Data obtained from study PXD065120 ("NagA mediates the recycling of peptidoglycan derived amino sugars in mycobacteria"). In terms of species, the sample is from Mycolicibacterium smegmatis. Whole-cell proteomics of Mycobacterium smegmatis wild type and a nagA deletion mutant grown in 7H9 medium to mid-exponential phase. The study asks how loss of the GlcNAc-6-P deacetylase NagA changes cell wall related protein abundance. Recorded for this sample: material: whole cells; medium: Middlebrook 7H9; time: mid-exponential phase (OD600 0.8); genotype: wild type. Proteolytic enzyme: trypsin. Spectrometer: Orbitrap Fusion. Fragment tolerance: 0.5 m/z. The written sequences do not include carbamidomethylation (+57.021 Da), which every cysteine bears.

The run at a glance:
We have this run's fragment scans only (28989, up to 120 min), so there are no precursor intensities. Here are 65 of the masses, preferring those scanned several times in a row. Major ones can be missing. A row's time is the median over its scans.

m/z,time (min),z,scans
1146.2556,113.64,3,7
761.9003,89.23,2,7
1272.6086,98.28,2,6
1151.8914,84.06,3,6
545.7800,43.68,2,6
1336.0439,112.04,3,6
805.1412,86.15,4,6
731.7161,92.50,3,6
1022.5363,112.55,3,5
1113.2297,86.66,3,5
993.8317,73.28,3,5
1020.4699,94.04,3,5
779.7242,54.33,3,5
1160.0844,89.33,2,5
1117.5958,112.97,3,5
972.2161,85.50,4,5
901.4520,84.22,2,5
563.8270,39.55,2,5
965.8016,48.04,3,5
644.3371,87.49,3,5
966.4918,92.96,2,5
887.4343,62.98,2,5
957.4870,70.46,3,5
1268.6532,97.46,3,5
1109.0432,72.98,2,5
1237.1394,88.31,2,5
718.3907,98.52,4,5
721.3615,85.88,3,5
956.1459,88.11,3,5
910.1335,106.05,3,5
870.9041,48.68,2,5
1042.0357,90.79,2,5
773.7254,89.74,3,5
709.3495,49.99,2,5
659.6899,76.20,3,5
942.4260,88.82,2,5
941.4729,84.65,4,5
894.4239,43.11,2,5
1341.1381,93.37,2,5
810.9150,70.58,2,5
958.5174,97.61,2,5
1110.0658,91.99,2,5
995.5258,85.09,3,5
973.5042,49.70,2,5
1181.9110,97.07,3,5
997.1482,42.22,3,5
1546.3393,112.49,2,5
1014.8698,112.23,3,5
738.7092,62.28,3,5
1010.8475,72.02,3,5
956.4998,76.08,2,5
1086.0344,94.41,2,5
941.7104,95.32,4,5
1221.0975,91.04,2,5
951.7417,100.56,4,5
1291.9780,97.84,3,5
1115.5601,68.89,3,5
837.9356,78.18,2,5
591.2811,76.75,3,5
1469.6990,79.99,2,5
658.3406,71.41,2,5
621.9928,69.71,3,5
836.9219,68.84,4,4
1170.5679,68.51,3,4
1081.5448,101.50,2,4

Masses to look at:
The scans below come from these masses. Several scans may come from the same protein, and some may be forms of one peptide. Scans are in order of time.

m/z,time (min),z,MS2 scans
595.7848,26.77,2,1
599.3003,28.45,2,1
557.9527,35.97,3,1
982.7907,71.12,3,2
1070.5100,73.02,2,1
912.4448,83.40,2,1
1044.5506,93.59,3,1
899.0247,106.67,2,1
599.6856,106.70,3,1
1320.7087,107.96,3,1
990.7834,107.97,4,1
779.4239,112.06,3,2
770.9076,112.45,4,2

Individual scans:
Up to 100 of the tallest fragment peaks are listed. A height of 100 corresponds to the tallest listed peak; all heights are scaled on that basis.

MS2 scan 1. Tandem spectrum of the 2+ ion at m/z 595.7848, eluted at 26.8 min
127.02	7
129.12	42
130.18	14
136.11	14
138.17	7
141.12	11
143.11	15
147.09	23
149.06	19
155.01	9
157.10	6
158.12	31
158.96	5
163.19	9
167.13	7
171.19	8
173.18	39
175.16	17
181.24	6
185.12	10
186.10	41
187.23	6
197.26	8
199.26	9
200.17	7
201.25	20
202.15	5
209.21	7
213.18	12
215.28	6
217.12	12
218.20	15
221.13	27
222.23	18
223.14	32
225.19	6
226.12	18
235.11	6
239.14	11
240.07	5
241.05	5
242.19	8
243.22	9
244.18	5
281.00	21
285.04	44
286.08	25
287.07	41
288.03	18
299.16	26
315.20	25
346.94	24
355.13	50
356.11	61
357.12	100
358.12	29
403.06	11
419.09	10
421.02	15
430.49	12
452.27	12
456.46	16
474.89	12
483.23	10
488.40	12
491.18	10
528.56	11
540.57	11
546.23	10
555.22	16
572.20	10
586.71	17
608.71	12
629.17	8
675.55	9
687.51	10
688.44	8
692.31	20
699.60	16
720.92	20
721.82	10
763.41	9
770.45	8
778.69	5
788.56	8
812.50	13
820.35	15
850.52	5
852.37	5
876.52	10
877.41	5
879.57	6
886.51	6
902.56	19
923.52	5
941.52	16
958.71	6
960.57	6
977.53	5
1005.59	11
Candidate peptides:
#1 NAEIAHM(+15.99)FNK [0.99]
Source protein: Dihydrolipoyl dehydrogenase (lpd, I7FX95)
Identified fragments: 129.12 y1-H2O | 287.07 a3 | 186.10 b2 | 158.12 a2 | 315.20 b3 | 346.94 y5++ | 147.09 y1 | 692.31 y5 | 586.71 p-H2O++ | 555.22 y4 | 1005.59 y8 | 876.52 y7 | 763.41 y6 | 243.22 y2-H2O | 877.41 y7 iso1

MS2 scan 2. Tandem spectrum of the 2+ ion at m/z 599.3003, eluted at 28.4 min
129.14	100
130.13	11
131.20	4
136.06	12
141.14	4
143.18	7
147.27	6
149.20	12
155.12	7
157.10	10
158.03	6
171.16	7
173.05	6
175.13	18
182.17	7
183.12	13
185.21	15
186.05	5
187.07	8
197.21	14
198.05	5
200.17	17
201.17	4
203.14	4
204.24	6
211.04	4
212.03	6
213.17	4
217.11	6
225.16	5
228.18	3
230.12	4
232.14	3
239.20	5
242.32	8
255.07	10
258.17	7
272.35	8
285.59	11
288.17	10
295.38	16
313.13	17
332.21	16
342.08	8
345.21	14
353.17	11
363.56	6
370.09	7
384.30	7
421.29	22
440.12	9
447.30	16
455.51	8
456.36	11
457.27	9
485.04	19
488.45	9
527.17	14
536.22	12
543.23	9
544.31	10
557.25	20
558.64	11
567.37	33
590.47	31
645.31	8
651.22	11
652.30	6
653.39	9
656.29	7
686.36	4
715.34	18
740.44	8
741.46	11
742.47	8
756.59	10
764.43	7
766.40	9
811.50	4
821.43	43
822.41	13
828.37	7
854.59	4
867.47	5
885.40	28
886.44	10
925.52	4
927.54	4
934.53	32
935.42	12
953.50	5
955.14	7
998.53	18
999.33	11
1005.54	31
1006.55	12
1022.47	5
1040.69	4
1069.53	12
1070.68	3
Candidate peptides:
#1 KAIGIDDYM(+15.99)R [0.99]
Source protein: Dihydrolipoyl dehydrogenase (lpd, I7FX95)
Identified fragments: 1005.54 b9-H2O | 590.47 p-H2O++ | 885.40 y7 | 715.34 y5 | 998.53 y8 | 175.13 y1 | 313.13 b3 | 200.17 b2 | 183.12 b2-NH3 | 1069.53 y9 | 1006.55 b9-H2O iso1 | 136.06 immonium Y | 353.17 b4-NH3 | 999.33 y8 iso1 | 157.10 y1-H2O | 886.44 y7 iso1 | 828.37 y6 | 182.17 b2-H2O | 867.47 y7-H2O | 1070.68 y9 iso1

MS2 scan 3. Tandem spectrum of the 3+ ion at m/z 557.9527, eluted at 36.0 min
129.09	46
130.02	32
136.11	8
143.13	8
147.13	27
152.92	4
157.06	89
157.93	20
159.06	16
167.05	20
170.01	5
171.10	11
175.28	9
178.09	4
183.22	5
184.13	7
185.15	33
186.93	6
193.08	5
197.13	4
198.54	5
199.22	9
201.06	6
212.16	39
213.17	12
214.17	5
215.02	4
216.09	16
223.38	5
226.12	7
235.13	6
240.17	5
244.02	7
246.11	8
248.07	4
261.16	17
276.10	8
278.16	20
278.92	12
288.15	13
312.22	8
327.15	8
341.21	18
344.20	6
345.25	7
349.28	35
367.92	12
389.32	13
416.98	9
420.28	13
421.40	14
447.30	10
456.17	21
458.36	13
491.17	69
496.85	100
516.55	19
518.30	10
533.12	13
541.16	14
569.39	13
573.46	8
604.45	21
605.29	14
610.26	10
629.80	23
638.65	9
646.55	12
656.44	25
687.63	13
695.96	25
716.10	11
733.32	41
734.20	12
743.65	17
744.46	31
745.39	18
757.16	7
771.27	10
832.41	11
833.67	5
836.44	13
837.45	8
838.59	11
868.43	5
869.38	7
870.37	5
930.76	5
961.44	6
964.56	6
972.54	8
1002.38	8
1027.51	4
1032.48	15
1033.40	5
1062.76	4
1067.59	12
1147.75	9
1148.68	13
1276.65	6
Candidate peptides:
#1 ALPNEDAEVSKEIEK [0.99]
Source protein: Dihydrolipoyl dehydrogenase (lpd, I7FX95)
Identified fragments: 496.85 y13+++ | 157.06 a2 | 129.09 y1-H2O | 733.32 y6 | 185.15 b2 | 744.46 y13++ | 147.13 y1 | 695.96 y12++ | 167.05 b2-H2O | 1032.48 y9 | 389.32 y3 | 646.55 y5 | 734.20 y6 iso1 | 832.41 y7 | 518.30 y4 | 416.98 y7++ | 1147.75 y10 | 276.10 y2 | 961.44 y8 | 1276.65 y11 | 1033.40 y9 iso1

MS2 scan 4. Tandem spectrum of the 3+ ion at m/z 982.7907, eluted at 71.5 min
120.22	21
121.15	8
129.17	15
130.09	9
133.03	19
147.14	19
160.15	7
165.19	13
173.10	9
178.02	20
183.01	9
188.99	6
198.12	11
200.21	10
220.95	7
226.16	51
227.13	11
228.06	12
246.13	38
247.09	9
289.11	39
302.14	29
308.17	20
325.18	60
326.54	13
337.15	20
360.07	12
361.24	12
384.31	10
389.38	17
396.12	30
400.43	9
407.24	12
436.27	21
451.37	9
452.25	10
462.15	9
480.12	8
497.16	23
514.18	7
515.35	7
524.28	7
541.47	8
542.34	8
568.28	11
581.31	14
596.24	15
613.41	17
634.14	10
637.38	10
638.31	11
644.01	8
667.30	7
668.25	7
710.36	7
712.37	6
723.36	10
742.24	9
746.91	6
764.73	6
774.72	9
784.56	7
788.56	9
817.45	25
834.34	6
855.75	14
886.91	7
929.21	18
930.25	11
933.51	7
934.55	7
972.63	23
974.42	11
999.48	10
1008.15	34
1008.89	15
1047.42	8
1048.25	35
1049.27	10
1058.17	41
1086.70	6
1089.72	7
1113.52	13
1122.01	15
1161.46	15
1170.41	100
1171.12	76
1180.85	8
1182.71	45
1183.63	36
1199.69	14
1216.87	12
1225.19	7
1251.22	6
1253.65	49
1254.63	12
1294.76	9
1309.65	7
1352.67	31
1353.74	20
Candidate peptides:
#1 ATFCQPQVASFGLTEEQARDEGYDVK [0.99]
Source protein: Dihydrolipoyl dehydrogenase (lpd, I7FX95)
Identified fragments: 1170.41 y21++ | 246.13 y2 | 1008.15 y18++ | 302.14 b3-H2O | 972.63 y17++ | 120.22 immonium F | 147.14 y1 | 929.21 y16++ | 129.17 y1-H2O | 1122.01 y20++ | 855.75 y15++ | 581.31 y5 | 452.25 a4 | 1294.76 b12 | 173.10 b2 | 462.15 b4-H2O | 480.12 b4 | 524.28 y4 | 514.18 y13+++ | 1309.65 y11 | 1225.19 y22-H2O++ | 710.36 y6

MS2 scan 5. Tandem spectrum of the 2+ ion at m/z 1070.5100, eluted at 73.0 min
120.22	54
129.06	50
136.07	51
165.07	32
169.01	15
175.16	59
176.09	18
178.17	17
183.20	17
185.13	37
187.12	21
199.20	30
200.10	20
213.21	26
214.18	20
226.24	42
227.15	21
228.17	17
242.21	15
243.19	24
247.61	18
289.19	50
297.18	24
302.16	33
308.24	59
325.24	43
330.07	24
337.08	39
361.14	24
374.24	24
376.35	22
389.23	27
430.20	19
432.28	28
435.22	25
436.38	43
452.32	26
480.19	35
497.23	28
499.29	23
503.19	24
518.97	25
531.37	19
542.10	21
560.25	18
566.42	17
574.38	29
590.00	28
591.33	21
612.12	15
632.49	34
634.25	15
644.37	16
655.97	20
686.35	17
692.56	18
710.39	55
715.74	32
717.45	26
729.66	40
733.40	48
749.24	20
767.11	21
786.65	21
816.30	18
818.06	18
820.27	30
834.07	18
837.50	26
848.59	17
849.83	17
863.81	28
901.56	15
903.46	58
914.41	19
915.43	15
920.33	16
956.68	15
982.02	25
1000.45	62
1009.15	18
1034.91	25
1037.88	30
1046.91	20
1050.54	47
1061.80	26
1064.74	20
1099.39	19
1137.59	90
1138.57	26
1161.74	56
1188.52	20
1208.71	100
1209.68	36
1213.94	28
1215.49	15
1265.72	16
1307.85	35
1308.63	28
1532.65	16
Relative to scan 4, this peptide measures about 806.34 Da lighter. Recurring here: scan 4's b4. Shifted by that mass, divided by the ion's charge: scan 4's y11 to 503.19 (y4 here), y21++ to 767.11 (y14++ here).
Candidate peptides:
#1 ATFCQPQVASFGLTEEQAR [0.99]
Source protein: Dihydrolipoyl dehydrogenase (lpd, I7FX95)
Identified fragments: 1208.71 y11 | 1137.59 y10 | 175.16 y1 | 903.46 y8 | 120.22 immonium F | 733.40 y6 | 1050.54 y9 | 1209.68 y11 iso1 | 1307.85 y12 | 480.19 b4 | 632.49 y5 | 302.16 b3-H2O | 1061.80 p-H2O++ | 452.32 a4 | 1138.57 y10 iso1 | 374.24 y3 | 503.19 y4 | 591.33 b5-NH3 | 767.11 y14++ | 914.41 b8-H2O | 816.30 b7-NH3

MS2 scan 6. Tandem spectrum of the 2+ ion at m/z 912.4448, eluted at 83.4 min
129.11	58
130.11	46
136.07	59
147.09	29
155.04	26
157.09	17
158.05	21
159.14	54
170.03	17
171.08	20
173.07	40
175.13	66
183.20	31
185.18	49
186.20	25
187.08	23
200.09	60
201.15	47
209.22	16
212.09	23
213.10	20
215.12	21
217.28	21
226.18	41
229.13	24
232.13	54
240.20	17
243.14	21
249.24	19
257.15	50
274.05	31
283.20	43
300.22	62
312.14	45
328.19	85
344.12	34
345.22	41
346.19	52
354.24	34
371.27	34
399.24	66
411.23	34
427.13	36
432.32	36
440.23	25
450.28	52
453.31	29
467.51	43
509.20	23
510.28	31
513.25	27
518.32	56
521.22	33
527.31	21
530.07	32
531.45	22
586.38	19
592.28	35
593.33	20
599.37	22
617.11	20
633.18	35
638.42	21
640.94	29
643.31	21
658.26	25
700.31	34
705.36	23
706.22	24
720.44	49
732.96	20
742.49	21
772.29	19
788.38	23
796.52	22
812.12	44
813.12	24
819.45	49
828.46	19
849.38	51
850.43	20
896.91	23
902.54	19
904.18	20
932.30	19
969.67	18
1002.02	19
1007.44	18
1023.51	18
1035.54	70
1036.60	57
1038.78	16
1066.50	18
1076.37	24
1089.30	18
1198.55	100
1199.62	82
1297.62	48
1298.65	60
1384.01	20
Candidate peptides:
#1 GAAGAAQVYWEQAAAFGR [0.99]
Source protein: EvbL (MSMEG_6750, A0R720)
Identified fragments: 1198.55 y10 | 328.19 b5 | 1199.62 y10 iso1 | 1035.54 y9 | 399.24 b6 | 175.13 y1 | 300.22 a5 | 200.09 b3 | 136.07 immonium Y | 129.11 b2 | 1036.60 y9 iso1 | 518.32 y9++ | 232.13 y2 | 159.14 immonium W | 450.28 y4 | 849.38 y8 | 257.15 b4 | 720.44 y7 | 1297.62 y11 | 432.32 y4-H2O | 592.28 y6 | 371.27 a6 | 521.22 y5 | 510.28 b7-NH3 | 229.13 a4 | 509.20 b7-H2O | 527.31 b7 | 215.12 y2-NH3 | 850.43 y8 iso1 | 772.29 b9-NH3 | 157.09 y1-H2O

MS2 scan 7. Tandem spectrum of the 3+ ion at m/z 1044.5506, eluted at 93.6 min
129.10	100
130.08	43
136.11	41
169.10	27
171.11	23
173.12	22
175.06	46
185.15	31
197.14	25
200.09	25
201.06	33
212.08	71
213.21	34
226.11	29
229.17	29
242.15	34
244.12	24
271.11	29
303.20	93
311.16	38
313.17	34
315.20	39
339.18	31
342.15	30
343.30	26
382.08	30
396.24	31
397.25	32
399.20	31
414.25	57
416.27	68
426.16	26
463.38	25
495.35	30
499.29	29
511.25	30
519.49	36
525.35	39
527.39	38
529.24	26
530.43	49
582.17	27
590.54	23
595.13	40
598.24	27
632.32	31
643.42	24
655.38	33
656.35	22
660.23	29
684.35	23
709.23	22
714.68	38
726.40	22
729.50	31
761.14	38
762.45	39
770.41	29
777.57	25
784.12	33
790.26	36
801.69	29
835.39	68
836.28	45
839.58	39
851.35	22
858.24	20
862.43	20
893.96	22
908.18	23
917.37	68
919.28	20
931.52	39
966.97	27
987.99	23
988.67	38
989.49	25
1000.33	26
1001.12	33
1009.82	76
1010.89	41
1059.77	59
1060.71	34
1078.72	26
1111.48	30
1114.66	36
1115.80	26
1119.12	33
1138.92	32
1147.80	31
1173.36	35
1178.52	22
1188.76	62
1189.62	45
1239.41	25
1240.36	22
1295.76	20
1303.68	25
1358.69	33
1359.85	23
Candidate peptides:
#1 ADKVLQAIGFAPNVEGYGLEAAGVELTDRK [0.99]
Source protein: Dihydrolipoyl dehydrogenase (lpd, I7FX95)
Identified fragments: 303.20 y2 | 1009.82 y19++ | 917.37 y8 | 1188.76 y11 | 1059.77 y10 | 414.25 b4 | 1189.62 y11 iso1 | 136.11 immonium Y | 315.20 b3 | 839.58 b8 | 988.67 y9 | 527.39 b5 | 1114.66 b11 | 519.49 y4 | 790.26 y15++ | 1060.71 y10 iso1 | 655.38 b6 | 1358.69 y13 | 632.32 y5 | 499.29 a5 | 169.10 b2-H2O | 1115.80 b11 iso1 | 777.57 b15++ | 1239.41 y24++ | 989.49 y9 iso1 | 726.40 b7

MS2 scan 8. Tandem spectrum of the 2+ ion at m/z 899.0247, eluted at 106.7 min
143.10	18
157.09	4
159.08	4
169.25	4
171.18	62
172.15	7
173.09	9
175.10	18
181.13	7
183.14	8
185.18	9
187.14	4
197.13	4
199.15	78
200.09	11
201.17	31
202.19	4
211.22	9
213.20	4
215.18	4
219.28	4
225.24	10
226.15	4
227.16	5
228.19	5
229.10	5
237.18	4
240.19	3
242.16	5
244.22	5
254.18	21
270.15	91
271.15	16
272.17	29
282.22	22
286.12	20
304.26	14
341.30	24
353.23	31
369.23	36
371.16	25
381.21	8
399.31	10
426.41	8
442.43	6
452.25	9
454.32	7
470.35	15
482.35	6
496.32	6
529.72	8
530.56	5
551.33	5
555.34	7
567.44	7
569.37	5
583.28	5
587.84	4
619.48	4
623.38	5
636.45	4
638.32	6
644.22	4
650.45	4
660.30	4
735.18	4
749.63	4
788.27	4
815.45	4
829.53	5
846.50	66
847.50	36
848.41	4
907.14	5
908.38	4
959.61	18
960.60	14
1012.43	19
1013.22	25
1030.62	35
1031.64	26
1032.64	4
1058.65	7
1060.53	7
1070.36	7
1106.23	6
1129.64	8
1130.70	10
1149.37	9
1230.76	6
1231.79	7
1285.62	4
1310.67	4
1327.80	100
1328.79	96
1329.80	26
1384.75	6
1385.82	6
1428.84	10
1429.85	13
Candidate peptides:
#1 VVAVTPTVALPLFAGWR [0.99]
Source protein: EvbL (MSMEG_6750, A0R720)
Identified fragments: 1327.80 y12 | 1328.79 y12 iso1 | 270.15 b3 | 199.15 b2 | 846.50 y7 | 171.18 a2 | 369.23 b4 | 847.50 y7 iso1 | 1030.62 y9 | 1031.64 y9 iso1 | 341.30 a4 | 959.61 y8 | 175.10 y1 | 470.35 b5 | 960.60 y8 iso1 | 1428.84 y13 | 452.25 b5-H2O | 1129.64 y10 | 567.44 b6 | 181.13 b2-H2O | 1230.76 y11 | 242.16 a3 | 829.53 y7-NH3 | 1310.67 y12-NH3 | 159.08 immonium W | 650.45 b7-H2O | 636.45 y5 | 157.09 y1-H2O

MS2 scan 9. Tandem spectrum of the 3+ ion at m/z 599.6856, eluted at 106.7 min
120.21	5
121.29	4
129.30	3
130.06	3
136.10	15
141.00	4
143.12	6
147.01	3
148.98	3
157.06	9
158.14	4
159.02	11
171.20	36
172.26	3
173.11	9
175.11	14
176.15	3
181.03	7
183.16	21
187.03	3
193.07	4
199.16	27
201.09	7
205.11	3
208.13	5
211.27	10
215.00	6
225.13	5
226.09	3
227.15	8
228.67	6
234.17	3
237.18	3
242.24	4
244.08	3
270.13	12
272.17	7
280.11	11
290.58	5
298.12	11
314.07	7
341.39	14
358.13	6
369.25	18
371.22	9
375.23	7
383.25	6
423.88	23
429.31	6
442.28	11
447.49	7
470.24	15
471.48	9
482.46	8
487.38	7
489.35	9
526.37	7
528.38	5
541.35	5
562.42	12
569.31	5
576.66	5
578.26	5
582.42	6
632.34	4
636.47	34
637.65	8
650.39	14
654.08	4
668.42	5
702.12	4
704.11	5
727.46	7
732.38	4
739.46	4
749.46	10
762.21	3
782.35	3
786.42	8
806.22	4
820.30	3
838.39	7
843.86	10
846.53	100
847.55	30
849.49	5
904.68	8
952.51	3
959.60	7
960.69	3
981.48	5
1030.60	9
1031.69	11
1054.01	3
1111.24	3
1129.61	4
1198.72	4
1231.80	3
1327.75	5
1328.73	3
Same neutral mass as scan 8, at another charge and at about the same time. The peaks in common include that scan's b5, y1, y5, y7, y8, y9, y10 and y12.
Candidate peptides:
#1 VVAVTPTVALPLFAGWR [0.99]
Source protein: EvbL (MSMEG_6750, A0R720)
Identified fragments: 846.53 y7 | 171.20 a2 | 636.47 y5 | 847.55 y7 iso1 | 199.16 b2 | 423.88 y7++ | 369.25 b4 | 470.24 b5 | 175.11 y1 | 650.39 b7-H2O | 270.13 b3 | 159.02 immonium W | 442.28 a5 | 749.46 y6 | 489.35 y4 | 157.06 y1-H2O | 1030.60 y9 | 637.65 y5 iso1 | 838.39 b9 | 959.60 y8 | 668.42 b7 | 120.21 immonium F | 849.49 y16++ | 1327.75 y12 | 242.24 a3 | 1129.61 y10 | 960.69 y8 iso1 | 1328.73 y12 iso1

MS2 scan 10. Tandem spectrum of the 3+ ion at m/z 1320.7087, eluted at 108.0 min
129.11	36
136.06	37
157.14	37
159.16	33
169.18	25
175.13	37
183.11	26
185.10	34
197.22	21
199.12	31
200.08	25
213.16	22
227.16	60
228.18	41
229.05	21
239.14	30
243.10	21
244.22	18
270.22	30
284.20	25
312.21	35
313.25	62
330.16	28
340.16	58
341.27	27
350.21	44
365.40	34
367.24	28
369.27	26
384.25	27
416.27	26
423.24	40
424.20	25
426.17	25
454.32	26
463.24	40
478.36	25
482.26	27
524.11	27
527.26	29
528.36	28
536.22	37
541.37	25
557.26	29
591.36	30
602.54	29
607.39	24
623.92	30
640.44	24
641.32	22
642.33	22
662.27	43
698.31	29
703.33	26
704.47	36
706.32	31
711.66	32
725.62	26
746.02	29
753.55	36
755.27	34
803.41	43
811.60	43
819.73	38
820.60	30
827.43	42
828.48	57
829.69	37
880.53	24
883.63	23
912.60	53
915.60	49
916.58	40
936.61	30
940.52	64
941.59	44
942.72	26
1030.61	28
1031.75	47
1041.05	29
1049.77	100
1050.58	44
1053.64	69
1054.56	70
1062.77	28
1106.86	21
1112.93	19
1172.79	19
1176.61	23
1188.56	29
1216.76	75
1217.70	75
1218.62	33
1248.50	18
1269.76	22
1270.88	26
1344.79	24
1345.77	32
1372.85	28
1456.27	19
Candidate peptides:
#1 YGELLGGHLIGPDVSELLPELTLAQKWDLTVNELAR [0.90]
Source protein: Dihydrolipoyl dehydrogenase (lpd, I7FX95)
Identified fragments: 1216.76 y10 | 1053.64 b10 | 940.52 b9 | 915.60 y8 | 941.59 b9 iso1 | 350.21 b3 | 827.43 b8 | 463.24 b4 | 819.73 b16++ | 175.13 y1 | 136.06 immonium Y | 157.14 y1-H2O | 159.16 immonium W | 711.66 b14++ | 527.26 b10++ | 1372.85 b26++ | 1030.61 y9 | 880.53 y23+++ | 1344.79 y11

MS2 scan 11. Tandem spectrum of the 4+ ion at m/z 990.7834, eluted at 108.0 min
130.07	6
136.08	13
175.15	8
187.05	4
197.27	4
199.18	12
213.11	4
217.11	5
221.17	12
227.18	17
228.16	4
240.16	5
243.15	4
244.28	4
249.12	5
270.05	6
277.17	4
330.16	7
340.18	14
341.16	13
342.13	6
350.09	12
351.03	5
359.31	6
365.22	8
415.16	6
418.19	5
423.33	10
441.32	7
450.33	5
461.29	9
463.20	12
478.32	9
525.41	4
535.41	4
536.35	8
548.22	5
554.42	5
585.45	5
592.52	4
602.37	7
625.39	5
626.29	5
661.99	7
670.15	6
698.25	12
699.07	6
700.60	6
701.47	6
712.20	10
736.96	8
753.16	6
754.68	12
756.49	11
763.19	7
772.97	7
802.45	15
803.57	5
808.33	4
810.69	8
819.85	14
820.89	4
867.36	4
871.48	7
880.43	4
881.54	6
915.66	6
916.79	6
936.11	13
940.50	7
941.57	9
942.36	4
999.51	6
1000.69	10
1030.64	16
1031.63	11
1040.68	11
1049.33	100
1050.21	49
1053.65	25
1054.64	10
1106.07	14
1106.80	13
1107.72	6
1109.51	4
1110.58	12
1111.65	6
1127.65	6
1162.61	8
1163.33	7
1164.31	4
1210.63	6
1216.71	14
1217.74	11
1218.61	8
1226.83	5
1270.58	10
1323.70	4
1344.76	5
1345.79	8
The same neutral mass as scan 10, at another charge and at about the same time. Shared peaks include that scan's b4, b9, b10, y1, y8, y9, y10 and y11.
Candidate peptides:
#1 YGELLGGHLIGPDVSELLPELTLAQKWDLTVNELAR [0.99]
Source protein: Dihydrolipoyl dehydrogenase (lpd, I7FX95)
Identified fragments: 1049.33 y18++ | 1053.65 b10 | 1030.64 y9 | 802.45 y7 | 1106.07 y19++ | 1216.71 y10 | 136.08 immonium Y | 936.11 y16++ | 221.17 b2 | 463.20 b4 | 350.09 b3 | 1110.58 b11 | 1217.74 y10 iso1 | 1031.63 y9 iso1 | 1270.58 y22++ | 1054.64 b10 iso1 | 1000.69 y17++ | 736.96 y12++ | 1162.61 y20++ | 175.15 y1 | 602.37 y5 | 940.50 b9 | 1111.65 b11 iso1 | 359.31 y3 | 915.66 y8 | 1344.76 y11 | 803.57 y7 iso1 | 1226.83 y21++

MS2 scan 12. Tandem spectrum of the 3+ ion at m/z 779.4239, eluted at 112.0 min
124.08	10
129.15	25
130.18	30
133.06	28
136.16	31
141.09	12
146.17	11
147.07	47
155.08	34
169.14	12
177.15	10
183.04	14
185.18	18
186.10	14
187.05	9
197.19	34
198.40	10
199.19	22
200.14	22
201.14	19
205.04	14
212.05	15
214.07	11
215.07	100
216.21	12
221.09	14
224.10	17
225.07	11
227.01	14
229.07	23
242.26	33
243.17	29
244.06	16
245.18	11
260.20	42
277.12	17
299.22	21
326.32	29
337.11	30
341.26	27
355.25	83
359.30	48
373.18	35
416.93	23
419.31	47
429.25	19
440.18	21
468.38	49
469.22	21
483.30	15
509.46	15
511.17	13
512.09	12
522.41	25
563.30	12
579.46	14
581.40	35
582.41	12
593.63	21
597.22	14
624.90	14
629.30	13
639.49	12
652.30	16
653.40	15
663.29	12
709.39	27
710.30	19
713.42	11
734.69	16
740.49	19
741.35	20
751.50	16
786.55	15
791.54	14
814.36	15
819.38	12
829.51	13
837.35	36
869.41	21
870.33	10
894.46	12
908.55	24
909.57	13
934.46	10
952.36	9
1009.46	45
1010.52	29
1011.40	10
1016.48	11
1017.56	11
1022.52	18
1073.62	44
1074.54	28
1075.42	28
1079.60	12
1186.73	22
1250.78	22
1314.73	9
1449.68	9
Candidate peptides:
#1 ELPGSIIIAGAGAIGM(+15.99)EFAYVLK [0.99]
Source protein: Dihydrolipoyl dehydrogenase (lpd, I7FX95)
Identified fragments: 215.07 a2 | 359.30 y3 | 147.07 y1 | 1073.62 y9 | 260.20 y2 | 242.26 y2-H2O | 136.16 immonium Y | 1074.54 y9 iso1 | 341.26 y3-H2O | 129.15 y1-H2O | 522.41 y4 | 1186.73 y10 | 869.41 y7 | 740.49 y6 | 1022.52 b11 | 734.69 b16++ | 629.30 y11++ | 1079.60 b12 | 1016.48 y8 | 870.33 y7 iso1 | 1314.73 y12

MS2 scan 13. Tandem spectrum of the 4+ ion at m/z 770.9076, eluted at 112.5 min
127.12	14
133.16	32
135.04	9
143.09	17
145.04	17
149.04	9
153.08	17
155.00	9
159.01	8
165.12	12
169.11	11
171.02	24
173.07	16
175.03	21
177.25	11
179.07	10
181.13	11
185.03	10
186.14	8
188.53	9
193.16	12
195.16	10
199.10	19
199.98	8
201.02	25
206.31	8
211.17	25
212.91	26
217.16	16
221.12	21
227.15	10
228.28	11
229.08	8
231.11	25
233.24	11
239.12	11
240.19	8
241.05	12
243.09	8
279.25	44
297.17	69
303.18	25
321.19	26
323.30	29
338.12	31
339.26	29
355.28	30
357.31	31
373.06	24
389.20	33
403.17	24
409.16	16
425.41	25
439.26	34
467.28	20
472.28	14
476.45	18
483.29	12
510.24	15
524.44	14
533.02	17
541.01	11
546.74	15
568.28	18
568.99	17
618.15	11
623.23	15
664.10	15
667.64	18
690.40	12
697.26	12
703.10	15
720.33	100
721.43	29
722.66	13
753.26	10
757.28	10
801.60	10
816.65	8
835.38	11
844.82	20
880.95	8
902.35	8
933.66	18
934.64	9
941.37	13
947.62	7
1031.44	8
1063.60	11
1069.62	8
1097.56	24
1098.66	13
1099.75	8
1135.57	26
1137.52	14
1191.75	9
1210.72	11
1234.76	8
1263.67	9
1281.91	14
Candidate peptides:
#1 LQLAHVAEAMAVVAAETIAGAETLPLGDYR [0.98]
Source protein: Dihydrolipoyl dehydrogenase (lpd, I7FX95)
Identified fragments: 720.33 y6 | 338.12 y2 | 355.28 b3 | 721.43 y6 iso1 | 1135.57 b11 | 175.03 y1 | 467.28 b9++ | 568.28 b11++ or y10++ | 623.23 y5 | 510.24 y4 | 1063.60 y9 | 1234.76 b12

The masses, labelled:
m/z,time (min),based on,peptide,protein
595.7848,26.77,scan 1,NAEIAHM(+15.99)FNK,lpd
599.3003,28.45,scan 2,KAIGIDDYM(+15.99)R,lpd
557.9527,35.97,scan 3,ALPNEDAEVSKEIEK,lpd
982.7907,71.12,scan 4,ATFCQPQVASFGLTEEQARDEGYDVK,lpd
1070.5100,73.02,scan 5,ATFCQPQVASFGLTEEQAR,lpd
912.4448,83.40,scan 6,GAAGAAQVYWEQAAAFGR,EvbL (A0R720)
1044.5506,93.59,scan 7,ADKVLQAIGFAPNVEGYGLEAAGVELTDRK,lpd
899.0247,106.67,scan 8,VVAVTPTVALPLFAGWR,EvbL (A0R720)
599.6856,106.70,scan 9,VVAVTPTVALPLFAGWR,EvbL (A0R720)
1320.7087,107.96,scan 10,YGELLGGHLIGPDVSELLPELTLAQKWDLTVNELAR,lpd
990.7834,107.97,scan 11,YGELLGGHLIGPDVSELLPELTLAQKWDLTVNELAR,lpd
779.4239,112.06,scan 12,ELPGSIIIAGAGAIGM(+15.99)EFAYVLK,lpd
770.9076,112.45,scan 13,LQLAHVAEAMAVVAAETIAGAETLPLGDYR,lpd

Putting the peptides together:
- Scans 1, 2, 3, 4, 5, 7, 10, 11, 12 and 13: 9 peptides of Dihydrolipoyl dehydrogenase (lpd, I7FX95). These scans cover residues 55-64, 169-191, 206-220, 260-298, 314-343, 348-373 and 403-438 of its 464 residues.
- Scans 6, 8 and 9: 2 peptides of EvbL (MSMEG_6750, A0R720). These scans cover residues 103-120 and 139-155 of its 269 residues.